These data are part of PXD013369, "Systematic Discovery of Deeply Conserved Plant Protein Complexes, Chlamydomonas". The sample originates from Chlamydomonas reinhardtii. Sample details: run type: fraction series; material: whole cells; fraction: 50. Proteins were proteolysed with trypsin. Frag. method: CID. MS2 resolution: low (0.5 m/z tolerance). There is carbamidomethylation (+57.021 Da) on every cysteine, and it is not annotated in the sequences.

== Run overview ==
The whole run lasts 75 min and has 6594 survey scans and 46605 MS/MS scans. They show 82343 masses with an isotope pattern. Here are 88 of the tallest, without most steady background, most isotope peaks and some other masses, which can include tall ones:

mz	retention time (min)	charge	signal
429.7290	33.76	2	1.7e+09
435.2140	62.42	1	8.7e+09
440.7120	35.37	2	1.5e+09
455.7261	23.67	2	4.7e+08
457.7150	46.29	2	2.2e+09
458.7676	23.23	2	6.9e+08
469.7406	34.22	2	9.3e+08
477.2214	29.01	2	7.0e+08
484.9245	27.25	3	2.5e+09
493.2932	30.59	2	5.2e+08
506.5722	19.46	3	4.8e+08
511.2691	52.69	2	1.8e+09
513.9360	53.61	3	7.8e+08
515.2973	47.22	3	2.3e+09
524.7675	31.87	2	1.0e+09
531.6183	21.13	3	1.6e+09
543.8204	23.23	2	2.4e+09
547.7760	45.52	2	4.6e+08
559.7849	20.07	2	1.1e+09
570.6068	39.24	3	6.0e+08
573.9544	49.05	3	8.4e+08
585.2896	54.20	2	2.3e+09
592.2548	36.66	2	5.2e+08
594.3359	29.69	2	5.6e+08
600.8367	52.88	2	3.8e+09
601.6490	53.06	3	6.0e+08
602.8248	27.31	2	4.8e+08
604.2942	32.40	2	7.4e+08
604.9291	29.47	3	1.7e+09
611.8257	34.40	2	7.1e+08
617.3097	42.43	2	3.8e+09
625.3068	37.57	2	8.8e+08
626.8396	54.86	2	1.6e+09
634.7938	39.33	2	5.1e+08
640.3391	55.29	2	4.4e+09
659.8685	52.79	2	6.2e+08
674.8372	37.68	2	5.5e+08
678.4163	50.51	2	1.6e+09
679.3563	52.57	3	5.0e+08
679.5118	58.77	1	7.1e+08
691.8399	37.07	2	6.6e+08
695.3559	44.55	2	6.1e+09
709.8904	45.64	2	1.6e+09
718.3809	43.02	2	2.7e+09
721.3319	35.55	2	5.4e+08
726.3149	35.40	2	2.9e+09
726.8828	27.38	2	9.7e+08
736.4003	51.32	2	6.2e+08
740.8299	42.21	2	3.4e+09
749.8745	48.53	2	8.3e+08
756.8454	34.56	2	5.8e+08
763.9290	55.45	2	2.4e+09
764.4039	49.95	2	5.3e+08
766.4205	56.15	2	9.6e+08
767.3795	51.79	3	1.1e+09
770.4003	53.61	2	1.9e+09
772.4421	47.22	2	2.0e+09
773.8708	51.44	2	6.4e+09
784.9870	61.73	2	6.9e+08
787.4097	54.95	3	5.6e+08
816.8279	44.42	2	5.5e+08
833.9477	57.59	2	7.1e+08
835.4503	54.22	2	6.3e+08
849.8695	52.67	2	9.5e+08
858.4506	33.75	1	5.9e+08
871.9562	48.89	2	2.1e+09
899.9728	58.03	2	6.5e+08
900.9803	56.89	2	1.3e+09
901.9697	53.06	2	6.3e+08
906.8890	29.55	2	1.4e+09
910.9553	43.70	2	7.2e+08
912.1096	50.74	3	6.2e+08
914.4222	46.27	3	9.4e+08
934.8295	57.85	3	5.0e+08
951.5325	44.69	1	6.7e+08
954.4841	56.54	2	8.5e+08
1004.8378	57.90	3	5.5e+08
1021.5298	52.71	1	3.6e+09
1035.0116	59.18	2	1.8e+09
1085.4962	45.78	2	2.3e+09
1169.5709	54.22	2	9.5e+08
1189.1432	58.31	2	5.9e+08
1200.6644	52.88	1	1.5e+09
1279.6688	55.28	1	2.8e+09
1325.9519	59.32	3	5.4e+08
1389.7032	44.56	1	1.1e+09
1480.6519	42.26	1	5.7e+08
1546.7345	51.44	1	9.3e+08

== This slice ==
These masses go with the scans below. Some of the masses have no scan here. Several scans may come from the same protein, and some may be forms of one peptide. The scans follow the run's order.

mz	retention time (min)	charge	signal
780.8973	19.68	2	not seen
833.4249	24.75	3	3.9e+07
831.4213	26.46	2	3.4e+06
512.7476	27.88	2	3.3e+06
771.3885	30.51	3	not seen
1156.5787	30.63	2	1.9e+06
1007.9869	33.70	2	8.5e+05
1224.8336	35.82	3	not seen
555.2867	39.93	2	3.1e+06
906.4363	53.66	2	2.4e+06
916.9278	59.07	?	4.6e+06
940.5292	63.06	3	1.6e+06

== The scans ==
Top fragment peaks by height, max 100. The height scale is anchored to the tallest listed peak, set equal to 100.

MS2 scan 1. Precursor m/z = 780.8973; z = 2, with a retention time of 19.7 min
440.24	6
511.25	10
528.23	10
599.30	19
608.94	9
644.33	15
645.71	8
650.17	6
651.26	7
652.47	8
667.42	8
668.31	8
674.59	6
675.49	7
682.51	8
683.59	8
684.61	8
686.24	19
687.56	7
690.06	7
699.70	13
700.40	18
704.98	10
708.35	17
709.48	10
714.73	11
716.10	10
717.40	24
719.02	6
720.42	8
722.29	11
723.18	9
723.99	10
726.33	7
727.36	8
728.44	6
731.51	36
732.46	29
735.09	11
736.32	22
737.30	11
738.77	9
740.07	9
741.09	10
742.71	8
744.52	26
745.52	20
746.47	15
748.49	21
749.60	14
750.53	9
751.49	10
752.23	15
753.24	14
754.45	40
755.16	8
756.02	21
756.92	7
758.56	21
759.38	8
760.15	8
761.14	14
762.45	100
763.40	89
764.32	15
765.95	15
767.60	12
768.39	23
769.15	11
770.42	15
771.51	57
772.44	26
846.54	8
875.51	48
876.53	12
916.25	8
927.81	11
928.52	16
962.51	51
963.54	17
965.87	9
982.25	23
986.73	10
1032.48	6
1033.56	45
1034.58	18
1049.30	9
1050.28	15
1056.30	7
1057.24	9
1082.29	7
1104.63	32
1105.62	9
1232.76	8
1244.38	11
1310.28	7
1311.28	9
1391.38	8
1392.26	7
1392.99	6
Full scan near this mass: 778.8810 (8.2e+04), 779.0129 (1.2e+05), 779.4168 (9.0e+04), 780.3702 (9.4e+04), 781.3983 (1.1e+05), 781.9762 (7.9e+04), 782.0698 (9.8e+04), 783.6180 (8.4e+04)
Top hit: GEAAQAASPQTSTLTK
ID confidence: firm
Protein: Flagellar associated protein (CHLRE_12g486550v5, A0A2K3D2F0)
Marked peaks:
p-H2O²⁺ 771.51
y(9) 962.51
y(8) 875.51
y(10) 1033.56
y(11) 1104.63
b(7) 599.30
b(8) 686.24
y(10) 13C 1034.58
y(9) 13C 963.54
y(8) 13C 876.53
b(6)-NH3 511.25
b(6) 528.23
y(11) 13C 1105.62
y(13)²⁺ 652.47
y(12) 1232.76
b(5)-NH3 440.24

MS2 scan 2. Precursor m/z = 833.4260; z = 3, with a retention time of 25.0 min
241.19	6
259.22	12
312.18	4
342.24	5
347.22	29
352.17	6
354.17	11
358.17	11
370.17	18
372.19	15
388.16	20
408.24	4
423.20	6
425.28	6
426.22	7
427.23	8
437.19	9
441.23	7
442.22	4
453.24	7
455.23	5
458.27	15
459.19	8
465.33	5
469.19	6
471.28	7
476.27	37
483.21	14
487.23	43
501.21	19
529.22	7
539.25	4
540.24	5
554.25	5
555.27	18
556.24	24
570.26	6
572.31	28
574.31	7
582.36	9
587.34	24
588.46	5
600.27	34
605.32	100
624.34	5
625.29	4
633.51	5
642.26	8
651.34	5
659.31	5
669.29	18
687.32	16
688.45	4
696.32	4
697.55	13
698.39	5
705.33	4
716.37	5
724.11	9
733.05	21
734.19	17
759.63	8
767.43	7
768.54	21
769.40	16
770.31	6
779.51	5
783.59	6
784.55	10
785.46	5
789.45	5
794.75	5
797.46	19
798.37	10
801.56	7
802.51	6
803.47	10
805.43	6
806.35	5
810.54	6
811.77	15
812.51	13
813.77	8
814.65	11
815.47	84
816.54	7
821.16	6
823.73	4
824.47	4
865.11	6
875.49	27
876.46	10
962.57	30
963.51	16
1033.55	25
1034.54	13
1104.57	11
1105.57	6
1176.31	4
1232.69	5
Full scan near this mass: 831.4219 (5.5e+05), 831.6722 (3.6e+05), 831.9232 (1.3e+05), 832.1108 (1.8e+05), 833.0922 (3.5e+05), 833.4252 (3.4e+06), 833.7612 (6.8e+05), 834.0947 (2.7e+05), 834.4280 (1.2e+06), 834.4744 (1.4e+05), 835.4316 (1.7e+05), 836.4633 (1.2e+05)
Top hit: GKGGAAGQAAPAGEAAQAASPQTSTLTK with an M+1 precursor
ID confidence: good
Protein: Flagellar associated protein (CHLRE_12g486550v5, A0A2K3D2F0)
Marked peaks:
y(9) 962.57
y(8) 875.49
y(10) 1033.55
b(18)²⁺ 733.05
b(19)²⁺ 768.54
y(9) 13C 963.51
b(20)²⁺ 811.77
b(17)²⁺ 697.55
y(10) 13C 1034.54
b(5)-NH3 354.17
y(11) 1104.57
y(8) 13C 876.46
b(18)-H2O²⁺ 724.11
y(18)²⁺ 865.11
y(12) 1232.69

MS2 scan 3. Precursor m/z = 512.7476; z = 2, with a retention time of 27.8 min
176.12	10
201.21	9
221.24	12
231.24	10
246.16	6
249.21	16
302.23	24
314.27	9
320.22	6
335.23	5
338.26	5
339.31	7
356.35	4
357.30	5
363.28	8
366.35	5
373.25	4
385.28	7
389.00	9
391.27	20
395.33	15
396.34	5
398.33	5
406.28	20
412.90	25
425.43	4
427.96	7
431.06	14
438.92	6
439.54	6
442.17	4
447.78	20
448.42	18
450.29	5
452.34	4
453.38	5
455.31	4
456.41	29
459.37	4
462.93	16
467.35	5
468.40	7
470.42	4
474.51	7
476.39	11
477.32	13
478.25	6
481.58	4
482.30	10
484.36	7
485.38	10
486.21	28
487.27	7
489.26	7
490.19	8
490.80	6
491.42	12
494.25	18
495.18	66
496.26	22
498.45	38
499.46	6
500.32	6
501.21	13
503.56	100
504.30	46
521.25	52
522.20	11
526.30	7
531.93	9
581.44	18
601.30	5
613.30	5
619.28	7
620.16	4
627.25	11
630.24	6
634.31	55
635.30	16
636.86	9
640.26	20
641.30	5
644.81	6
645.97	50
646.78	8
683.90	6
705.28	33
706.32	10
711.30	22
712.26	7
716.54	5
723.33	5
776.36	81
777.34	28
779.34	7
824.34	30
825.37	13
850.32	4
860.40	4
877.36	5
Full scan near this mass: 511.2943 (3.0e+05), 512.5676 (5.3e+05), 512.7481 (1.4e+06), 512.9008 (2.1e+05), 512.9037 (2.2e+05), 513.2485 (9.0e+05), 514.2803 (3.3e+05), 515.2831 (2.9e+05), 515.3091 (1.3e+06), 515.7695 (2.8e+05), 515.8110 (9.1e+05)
Top hit: FTAALDACR
ID confidence: firm
Protein: Flagellar associated protein (CHLRE_12g486550v5, A0A2K3D2F0)
Marked peaks:
p-H2O²⁺ 503.56
y(7) 776.36
y(5) 634.31
y(4) 521.25
y(6) 705.28
b(5)-H2O 486.21
y(7) 13C 777.34
b(3)-H2O 302.23
y(3) 406.28
b(4) 391.27
b(2) 249.21
y(5) 13C 635.30
a(2) 221.24
y(4) 13C 522.20
y(6) 13C 706.32
a(4) 363.28
b(5)-H2O 13C 487.27
b(6) 619.28
b(3) 320.22
y(2) 335.23
y(8) 877.36
b(6)-H2O 601.30
y(8)-NH3 860.40
b(8) 850.32
b(4)-H2O 373.25

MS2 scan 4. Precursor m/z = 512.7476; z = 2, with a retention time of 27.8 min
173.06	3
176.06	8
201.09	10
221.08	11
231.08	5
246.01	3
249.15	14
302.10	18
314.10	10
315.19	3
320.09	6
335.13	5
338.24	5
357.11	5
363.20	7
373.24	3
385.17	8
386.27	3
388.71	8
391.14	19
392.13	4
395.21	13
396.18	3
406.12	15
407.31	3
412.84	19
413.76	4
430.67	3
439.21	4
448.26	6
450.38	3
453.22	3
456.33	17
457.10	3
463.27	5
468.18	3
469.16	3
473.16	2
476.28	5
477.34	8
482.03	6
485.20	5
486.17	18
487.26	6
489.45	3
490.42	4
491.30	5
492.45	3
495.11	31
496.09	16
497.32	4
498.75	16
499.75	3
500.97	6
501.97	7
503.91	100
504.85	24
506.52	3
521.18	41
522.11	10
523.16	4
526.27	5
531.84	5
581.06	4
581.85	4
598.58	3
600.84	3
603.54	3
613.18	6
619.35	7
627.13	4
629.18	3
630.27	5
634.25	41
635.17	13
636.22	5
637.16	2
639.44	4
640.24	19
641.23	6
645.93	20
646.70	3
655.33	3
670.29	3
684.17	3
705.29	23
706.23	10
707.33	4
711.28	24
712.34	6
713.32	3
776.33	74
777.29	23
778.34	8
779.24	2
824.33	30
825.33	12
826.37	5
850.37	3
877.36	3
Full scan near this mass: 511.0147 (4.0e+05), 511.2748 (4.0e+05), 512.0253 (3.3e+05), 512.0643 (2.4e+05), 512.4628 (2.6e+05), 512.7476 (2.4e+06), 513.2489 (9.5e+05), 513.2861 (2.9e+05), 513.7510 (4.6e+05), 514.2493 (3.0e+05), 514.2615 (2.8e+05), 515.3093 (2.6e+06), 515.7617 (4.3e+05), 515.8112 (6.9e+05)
The same precursor as scan 3 and at about the same time. The peaks in common include that scan's b(8), y(2), y(3), y(4), y(5), y(6), y(7) and y(8).
Top hit: FTAALDACR
ID confidence: firm
Protein: Flagellar associated protein (CHLRE_12g486550v5, A0A2K3D2F0)
Marked peaks:
p-H2O²⁺ 503.91
y(7) 776.33
y(5) 634.25
y(4) 521.18
y(6) 705.29
y(7) 13C 777.29
b(4) 391.14
b(5)-H2O 486.17
b(3)-H2O 302.10
y(3) 406.12
b(2) 249.15
y(5) 13C 635.17
a(2) 221.08
y(6) 13C 706.23
y(4) 13C 522.11
b(6) 619.35
b(5)-H2O 13C 487.26
b(3) 320.09
y(2) 335.13
b(2)-H2O 231.08
b(4) 13C 392.13
b(8) 850.37
b(4)-H2O 373.24
y(3) 13C 407.31
y(8) 877.36

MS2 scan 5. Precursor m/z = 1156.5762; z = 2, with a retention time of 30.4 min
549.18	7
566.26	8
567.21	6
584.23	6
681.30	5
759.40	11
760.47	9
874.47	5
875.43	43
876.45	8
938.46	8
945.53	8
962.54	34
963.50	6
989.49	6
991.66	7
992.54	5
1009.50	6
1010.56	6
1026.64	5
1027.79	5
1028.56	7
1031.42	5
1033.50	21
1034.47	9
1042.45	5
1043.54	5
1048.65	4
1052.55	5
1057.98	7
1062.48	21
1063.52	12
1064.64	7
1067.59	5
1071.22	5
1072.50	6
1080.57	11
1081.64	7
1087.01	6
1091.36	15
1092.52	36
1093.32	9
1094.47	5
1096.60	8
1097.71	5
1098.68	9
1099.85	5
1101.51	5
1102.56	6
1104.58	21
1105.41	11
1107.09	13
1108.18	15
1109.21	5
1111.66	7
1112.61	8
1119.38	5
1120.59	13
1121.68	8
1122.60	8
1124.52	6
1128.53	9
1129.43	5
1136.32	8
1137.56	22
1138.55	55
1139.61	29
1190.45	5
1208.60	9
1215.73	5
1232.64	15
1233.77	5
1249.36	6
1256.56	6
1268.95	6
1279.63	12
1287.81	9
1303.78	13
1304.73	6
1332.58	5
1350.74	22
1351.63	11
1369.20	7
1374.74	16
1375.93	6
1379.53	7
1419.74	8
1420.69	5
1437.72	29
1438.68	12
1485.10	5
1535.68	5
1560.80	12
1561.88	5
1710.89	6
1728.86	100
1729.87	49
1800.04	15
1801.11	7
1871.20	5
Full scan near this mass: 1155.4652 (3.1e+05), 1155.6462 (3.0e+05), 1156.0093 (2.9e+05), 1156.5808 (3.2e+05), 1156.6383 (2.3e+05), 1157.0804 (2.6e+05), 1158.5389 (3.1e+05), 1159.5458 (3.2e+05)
Against scan 1, the neutral mass is about 751.36 Da heavier. Shared peaks include scan 1's y(8), y(9), y(10), y(11) and y(12). Shifted by that mass, divided by the ion's charge: that scan's b(6) to 1279.63 (b(16) here), b(7) to 1350.74 (b(17) here), b(8) to 1437.72 (b(18) here), y(13)²⁺ to 1028.56 (y(22)²⁺ here).
Top hit: GGAAGQAAPAGEAAQAASPQTSTLTK
ID confidence: firm
Protein: Flagellar associated protein (CHLRE_12g486550v5, A0A2K3D2F0)
Marked peaks:
y(18) 1728.86
y(18) 13C 1729.87
y(8) 875.43
y(9) 962.54
b(18) 1437.72
b(17) 1350.74
b(14)-H2O 1062.48
y(10) 1033.50
y(11) 1104.58
y(14) 1374.74
y(19) 1800.04
y(12) 1232.64
y(13) 1303.78
b(16) 1279.63
y(16) 1560.80
b(18) 13C 1438.68
b(14) 1080.57
y(11) 13C 1105.41
b(17) 13C 1351.63
y(25)²⁺ 1128.53
b(15) 1208.60
y(10) 13C 1034.47
b(18)-H2O 1419.74
y(8) 13C 876.45
b(8)-H2O 566.26
b(12) 938.46
y(9)-NH3 945.53
y(19) 13C 1801.11
b(14) 13C 1081.64
y(22)²⁺ 1028.56
b(13) 1009.50
y(9) 13C 963.50
y(14) 13C 1375.93
y(18)-H2O 1710.89
y(13) 13C 1304.73
b(8) 584.23
y(12) 13C 1233.77
y(12)-NH3 1215.73
b(9) 681.30
a(14) 1052.55
b(17)-H2O 1332.58
y(16) 13C 1561.88

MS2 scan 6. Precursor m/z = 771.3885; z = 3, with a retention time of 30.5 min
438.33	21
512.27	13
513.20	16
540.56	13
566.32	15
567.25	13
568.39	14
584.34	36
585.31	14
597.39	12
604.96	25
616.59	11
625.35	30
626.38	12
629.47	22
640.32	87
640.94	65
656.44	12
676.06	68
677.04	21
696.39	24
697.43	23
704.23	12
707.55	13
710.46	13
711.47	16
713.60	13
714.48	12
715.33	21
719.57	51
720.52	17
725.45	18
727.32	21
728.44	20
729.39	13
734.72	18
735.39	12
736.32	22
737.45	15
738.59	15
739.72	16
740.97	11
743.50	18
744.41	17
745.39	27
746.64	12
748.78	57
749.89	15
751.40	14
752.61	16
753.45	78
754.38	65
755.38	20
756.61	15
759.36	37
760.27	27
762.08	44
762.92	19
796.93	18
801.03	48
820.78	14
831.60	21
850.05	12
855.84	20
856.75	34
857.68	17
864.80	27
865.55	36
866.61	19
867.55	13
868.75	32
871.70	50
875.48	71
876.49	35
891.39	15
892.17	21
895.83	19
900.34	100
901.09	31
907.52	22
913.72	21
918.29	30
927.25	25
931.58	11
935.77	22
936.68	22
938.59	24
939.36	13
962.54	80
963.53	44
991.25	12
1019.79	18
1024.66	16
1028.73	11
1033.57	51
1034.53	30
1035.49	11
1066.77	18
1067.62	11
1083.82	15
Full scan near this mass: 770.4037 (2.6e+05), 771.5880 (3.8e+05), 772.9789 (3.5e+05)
The same neutral mass as scan 5, at another charge and at about the same time. Shared peaks include scan 5's b(8), b(12), y(8), y(9), y(10) and y(22)²⁺.
Top hit: GGAAGQAAPAGEAAQAASPQTSTLTK
ID confidence: good
Protein: Flagellar associated protein (CHLRE_12g486550v5, A0A2K3D2F0)
Marked peaks:
y(19)²⁺ 900.34
b(16)²⁺ 640.32
y(9) 962.54
y(8) 875.48
b(17)²⁺ 676.06
b(18)²⁺ 719.57
y(10) 1033.57
y(9) 13C 963.53
b(8) 584.34
y(8) 13C 876.49
y(10) 13C 1034.53
b(15)²⁺ 604.96
b(12) 938.59
b(7) 513.20
b(25)²⁺ 1083.82
b(8) 13C 585.31
y(22)²⁺ 1028.73

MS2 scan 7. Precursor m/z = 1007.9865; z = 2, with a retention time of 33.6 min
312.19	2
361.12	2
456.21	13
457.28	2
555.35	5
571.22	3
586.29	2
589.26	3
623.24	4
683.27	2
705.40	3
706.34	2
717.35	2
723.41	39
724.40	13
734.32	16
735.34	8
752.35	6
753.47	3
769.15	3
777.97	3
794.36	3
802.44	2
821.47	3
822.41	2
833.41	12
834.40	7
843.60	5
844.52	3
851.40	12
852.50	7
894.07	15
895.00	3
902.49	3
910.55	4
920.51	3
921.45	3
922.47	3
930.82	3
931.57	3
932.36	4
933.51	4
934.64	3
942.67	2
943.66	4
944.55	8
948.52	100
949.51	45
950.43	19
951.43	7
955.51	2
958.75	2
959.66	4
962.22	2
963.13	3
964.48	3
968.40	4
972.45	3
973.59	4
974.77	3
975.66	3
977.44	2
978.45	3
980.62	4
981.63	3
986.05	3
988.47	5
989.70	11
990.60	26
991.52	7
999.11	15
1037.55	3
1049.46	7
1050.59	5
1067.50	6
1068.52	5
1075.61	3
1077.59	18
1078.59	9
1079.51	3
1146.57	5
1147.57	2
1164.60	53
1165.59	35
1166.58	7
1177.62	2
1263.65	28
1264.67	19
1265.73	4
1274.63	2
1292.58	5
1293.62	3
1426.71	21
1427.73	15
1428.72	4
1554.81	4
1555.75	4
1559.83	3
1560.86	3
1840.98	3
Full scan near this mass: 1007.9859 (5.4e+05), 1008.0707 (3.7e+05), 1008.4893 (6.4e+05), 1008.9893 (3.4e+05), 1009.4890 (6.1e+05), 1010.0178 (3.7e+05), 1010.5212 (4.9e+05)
Top hit: EVTMQYVSEPQPAVGSHR
ID confidence: firm
Protein: Flagellar associated protein (CHLRE_12g486550v5, A0A2K3D2F0)
Marked peaks:
y(9) 948.52
y(11) 1164.60
y(9) 13C 949.51
y(7) 723.41
y(11) 13C 1165.59
y(12) 1263.65
y(13) 1426.71
y(12) 13C 1264.67
y(10) 1077.59
b(6)-H2O 734.32
y(13) 13C 1427.73
p-H2O²⁺ 999.11
y(16)²⁺ 894.07
y(7) 13C 724.40
y(4) 456.21
b(7) or y(8) 851.40
b(7)-H2O or y(8)-H2O 833.41
y(10) 13C 1078.59
b(9)-H2O 1049.46
b(6) 752.35
b(9) 1067.50
b(11) 1292.58
y(5) 555.35
b(9) 13C 1068.52
y(14) 1554.81
y(14) 13C 1555.75
b(11) 13C 1293.62
b(8)-H2O 920.51
b(6) 13C 753.47
b(14) 1559.83
b(5) 589.26
y(7)-H2O 705.40
b(14) 13C 1560.86
y(14)²⁺ 777.97
b(5)-H2O 571.22
b(17) 1840.98
y(4) 13C 457.28
b(11)-H2O 1274.63

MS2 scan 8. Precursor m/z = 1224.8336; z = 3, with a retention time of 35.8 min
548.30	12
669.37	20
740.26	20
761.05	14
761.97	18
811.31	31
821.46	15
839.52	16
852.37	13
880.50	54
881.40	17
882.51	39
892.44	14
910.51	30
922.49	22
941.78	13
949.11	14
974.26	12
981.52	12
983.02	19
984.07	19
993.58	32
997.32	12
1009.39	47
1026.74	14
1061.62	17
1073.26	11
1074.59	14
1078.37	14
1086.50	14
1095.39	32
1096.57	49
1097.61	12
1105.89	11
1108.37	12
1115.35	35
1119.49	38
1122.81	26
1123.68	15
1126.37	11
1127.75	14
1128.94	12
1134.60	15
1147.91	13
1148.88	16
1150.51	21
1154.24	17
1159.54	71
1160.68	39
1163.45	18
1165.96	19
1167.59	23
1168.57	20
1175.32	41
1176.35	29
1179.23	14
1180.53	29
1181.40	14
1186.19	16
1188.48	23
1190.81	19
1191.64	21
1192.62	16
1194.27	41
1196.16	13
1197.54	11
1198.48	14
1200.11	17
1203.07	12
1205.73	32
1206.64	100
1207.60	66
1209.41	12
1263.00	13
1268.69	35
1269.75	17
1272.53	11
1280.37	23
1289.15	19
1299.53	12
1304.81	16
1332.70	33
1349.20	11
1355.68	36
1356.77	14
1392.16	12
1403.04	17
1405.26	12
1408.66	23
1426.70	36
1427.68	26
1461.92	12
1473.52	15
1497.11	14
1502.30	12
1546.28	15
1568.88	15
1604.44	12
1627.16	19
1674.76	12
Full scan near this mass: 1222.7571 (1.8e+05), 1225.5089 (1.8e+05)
Top hit: RPPDEEEDSDEEDDDDSASIASTASSTASVDSSGAK
ID confidence: good
Protein: Flagellar associated protein (CHLRE_12g486550v5, A0A2K3D2F0)
Marked peaks:
b(21)²⁺ 1159.54
y(12) 1096.57
y(11) 1009.39
y(15) 1355.68
y(16) 1426.70
y(14) 1268.69
b(25)²⁺ 1332.70
y(16) 13C 1427.68
y(13) 1167.59
y(16)-H2O 1408.66
y(10) 922.49
b(21)-H2O²⁺ or y(13)-NH3 1150.51
y(13) 13C 1168.57
b(24)²⁺ 1289.15
y(14) 13C 1269.75
y(9) 821.46
b(30)-H2O²⁺ 1546.28
y(15) 13C 1356.77
b(11) 1299.53
b(22)²⁺ 1203.07
y(12) 13C 1097.61

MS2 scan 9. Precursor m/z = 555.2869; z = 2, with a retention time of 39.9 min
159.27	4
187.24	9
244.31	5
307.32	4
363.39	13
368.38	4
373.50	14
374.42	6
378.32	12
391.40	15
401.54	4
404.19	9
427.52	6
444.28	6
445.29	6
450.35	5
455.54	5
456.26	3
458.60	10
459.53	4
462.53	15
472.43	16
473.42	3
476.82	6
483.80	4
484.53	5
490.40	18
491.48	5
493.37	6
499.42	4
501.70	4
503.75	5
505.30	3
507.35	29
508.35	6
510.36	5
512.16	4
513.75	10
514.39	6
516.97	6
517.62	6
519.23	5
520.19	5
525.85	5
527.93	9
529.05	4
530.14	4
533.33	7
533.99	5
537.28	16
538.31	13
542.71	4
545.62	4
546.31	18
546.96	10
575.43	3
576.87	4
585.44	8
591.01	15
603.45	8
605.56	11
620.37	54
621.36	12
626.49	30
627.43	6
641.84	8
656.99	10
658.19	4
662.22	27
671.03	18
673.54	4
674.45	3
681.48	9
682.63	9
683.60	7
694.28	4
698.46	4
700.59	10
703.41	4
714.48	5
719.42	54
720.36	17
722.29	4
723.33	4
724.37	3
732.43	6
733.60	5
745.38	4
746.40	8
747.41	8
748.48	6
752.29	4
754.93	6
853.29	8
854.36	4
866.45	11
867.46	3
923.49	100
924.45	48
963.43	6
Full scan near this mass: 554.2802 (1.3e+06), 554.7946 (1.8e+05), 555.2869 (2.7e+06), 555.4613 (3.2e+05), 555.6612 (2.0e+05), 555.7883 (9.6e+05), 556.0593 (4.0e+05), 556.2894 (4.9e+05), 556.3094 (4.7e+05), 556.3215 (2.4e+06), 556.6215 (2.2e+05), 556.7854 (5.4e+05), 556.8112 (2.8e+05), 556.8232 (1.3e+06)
Top hit: SVGFVLEACK
ID confidence: firm
Protein: Flagellar associated protein (CHLRE_12g486550v5, A0A2K3D2F0)
Marked peaks:
y(8) 923.49
y(6) 719.42
y(5) 620.37
y(8) 13C 924.45
y(4) 507.35
p-H2O²⁺ 546.31
b(5) 490.40
y(6) 13C 720.36
b(5)-H2O 472.43
y(8)²⁺ 462.53
b(4) 391.40
a(4) 363.39
y(5) 13C 621.36
y(3) 378.32
y(7) 866.45
b(2) 187.24
b(6) 603.45
b(6)-H2O 585.44
y(4) 13C 508.35
b(7) 732.43
b(9) 963.43
b(7)-H2O 714.48
b(3) 244.31
b(5) 13C 491.48
a(2) 159.27
y(2) 307.32
b(5)-H2O 13C 473.42
y(7) 13C 867.46

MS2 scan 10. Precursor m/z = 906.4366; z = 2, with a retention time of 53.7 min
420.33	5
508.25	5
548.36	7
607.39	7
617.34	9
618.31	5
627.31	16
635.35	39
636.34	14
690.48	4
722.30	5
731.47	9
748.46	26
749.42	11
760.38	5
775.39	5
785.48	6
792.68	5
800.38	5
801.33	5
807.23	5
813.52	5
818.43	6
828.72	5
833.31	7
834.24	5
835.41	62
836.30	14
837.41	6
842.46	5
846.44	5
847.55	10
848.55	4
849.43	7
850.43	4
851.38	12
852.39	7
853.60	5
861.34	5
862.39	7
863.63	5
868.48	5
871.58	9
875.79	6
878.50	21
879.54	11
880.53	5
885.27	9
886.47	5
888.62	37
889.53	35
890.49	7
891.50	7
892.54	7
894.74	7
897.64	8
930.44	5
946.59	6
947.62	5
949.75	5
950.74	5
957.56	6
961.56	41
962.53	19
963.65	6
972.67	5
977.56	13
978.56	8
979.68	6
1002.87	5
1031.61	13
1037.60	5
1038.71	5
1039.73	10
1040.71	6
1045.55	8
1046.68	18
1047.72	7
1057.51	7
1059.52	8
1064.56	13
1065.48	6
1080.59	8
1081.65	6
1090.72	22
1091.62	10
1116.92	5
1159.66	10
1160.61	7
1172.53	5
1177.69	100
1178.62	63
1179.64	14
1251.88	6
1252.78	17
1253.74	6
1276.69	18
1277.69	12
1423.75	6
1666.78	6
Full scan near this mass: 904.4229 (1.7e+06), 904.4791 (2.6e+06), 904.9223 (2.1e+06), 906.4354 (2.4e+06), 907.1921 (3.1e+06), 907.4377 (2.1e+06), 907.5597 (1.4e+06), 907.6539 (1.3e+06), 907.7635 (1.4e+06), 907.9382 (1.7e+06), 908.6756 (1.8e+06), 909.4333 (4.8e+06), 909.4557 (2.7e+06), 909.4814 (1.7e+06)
Top hit: WSDFVSEGGVLSQLCK
ID confidence: firm
Protein: Flagellar associated protein (CHLRE_12g486550v5, A0A2K3D2F0)
Marked peaks:
y(11) 1177.69
y(11) 13C 1178.62
y(9) 961.56
y(5) or b(5) 635.35
y(6) 748.46
y(10) 1090.72
y(9) 13C 962.53
y(12) 1276.69
b(10) 1064.56
b(7) 851.38
y(12) 13C 1277.69
y(6) 13C 749.42
y(11)-H2O or b(11)-H2O 1159.66
y(10) 13C 1091.62
y(7) 847.55
b(5)-H2O or y(5)-H2O 617.34
y(6)-NH3 731.47
b(7)-H2O 833.31
y(4) 548.36
a(5) 607.39
b(7) 13C 852.39
b(10) 13C 1065.48
y(13) 1423.75
y(3) 420.33
b(6) 722.30
b(7)-H2O 13C 834.24
a(4) 508.25
y(15)²⁺ 813.52
y(7) 13C 848.55

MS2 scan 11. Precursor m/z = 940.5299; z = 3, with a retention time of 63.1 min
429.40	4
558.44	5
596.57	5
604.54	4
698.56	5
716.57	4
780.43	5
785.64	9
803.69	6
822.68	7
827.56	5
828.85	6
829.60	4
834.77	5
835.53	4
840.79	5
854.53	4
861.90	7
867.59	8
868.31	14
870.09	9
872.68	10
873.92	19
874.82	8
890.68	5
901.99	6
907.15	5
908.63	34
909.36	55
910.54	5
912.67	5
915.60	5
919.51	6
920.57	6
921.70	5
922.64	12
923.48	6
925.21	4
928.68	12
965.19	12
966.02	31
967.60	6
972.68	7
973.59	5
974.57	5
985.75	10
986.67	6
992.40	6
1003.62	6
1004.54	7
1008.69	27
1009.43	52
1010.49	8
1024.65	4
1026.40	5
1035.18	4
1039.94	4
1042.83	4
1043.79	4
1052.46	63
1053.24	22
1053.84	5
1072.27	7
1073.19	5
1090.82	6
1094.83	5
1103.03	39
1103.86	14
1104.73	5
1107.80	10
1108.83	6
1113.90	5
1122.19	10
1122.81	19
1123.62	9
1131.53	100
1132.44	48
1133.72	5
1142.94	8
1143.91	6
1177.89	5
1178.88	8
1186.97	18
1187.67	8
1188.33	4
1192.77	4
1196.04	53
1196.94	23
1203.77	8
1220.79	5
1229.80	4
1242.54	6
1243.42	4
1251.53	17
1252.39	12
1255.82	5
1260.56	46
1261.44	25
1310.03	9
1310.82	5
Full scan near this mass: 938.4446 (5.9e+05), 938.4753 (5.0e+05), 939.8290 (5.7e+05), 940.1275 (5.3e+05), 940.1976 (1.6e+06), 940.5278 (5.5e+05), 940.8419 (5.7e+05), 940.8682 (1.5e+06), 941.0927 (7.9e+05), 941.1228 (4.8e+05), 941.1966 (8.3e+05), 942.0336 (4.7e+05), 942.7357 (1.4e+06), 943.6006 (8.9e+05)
Top hit: SLVEEGTSSIPTLSLLLQQLIGHLNR with an M+1 precursor
ID confidence: fair
Protein: Flagellar associated protein (CHLRE_12g486550v5, A0A2K3D2F0), if the peptide is right
Marked peaks:
y(21)²⁺ 1131.53
y(19)²⁺ 1052.46
y(22)²⁺ 1196.04
y(23)²⁺ 1260.56
y(20)²⁺ or b(21)-H2O²⁺ 1103.03
y(16)²⁺ 908.63
y(18)²⁺ 1008.69
y(17)²⁺ 965.19
y(21)-H2O²⁺ 1122.19
y(24)²⁺ 1310.03
b(10) 1003.62

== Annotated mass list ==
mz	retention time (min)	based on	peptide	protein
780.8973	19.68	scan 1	GEAAQAASPQTSTLTK	Flagellar associated protein (A0A2K3D2F0)
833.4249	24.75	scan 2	GKGGAAGQAAPAGEAAQAASPQTSTLTK with an M+1 precursor	Flagellar associated protein (A0A2K3D2F0)
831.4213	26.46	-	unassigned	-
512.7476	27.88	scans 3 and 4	FTAALDACR	Flagellar associated protein (A0A2K3D2F0)
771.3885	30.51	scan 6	GGAAGQAAPAGEAAQAASPQTSTLTK	Flagellar associated protein (A0A2K3D2F0)
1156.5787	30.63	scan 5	GGAAGQAAPAGEAAQAASPQTSTLTK	Flagellar associated protein (A0A2K3D2F0)
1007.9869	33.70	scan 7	EVTMQYVSEPQPAVGSHR	Flagellar associated protein (A0A2K3D2F0)
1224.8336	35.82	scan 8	RPPDEEEDSDEEDDDDSASIASTASSTASVDSSGAK	Flagellar associated protein (A0A2K3D2F0)
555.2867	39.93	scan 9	SVGFVLEACK	Flagellar associated protein (A0A2K3D2F0)
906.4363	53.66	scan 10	WSDFVSEGGVLSQLCK	Flagellar associated protein (A0A2K3D2F0)
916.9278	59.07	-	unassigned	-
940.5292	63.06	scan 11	SLVEEGTSSIPTLSLLLQQLIGHLNR with an M+1 precursor (uncertain)	Flagellar associated protein (A0A2K3D2F0), if the peptide is right

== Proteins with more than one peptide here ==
- Scans 1, 2, 3, 4, 5, 6, 7, 8, 9 and 10: 8 peptides of Flagellar associated protein (CHLRE_12g486550v5, A0A2K3D2F0). These scans cover residues 9-44, 55-82, 92-100, 336-353, 463-472 and 501-516 of its 571 residues. Scan 11 may belong here too.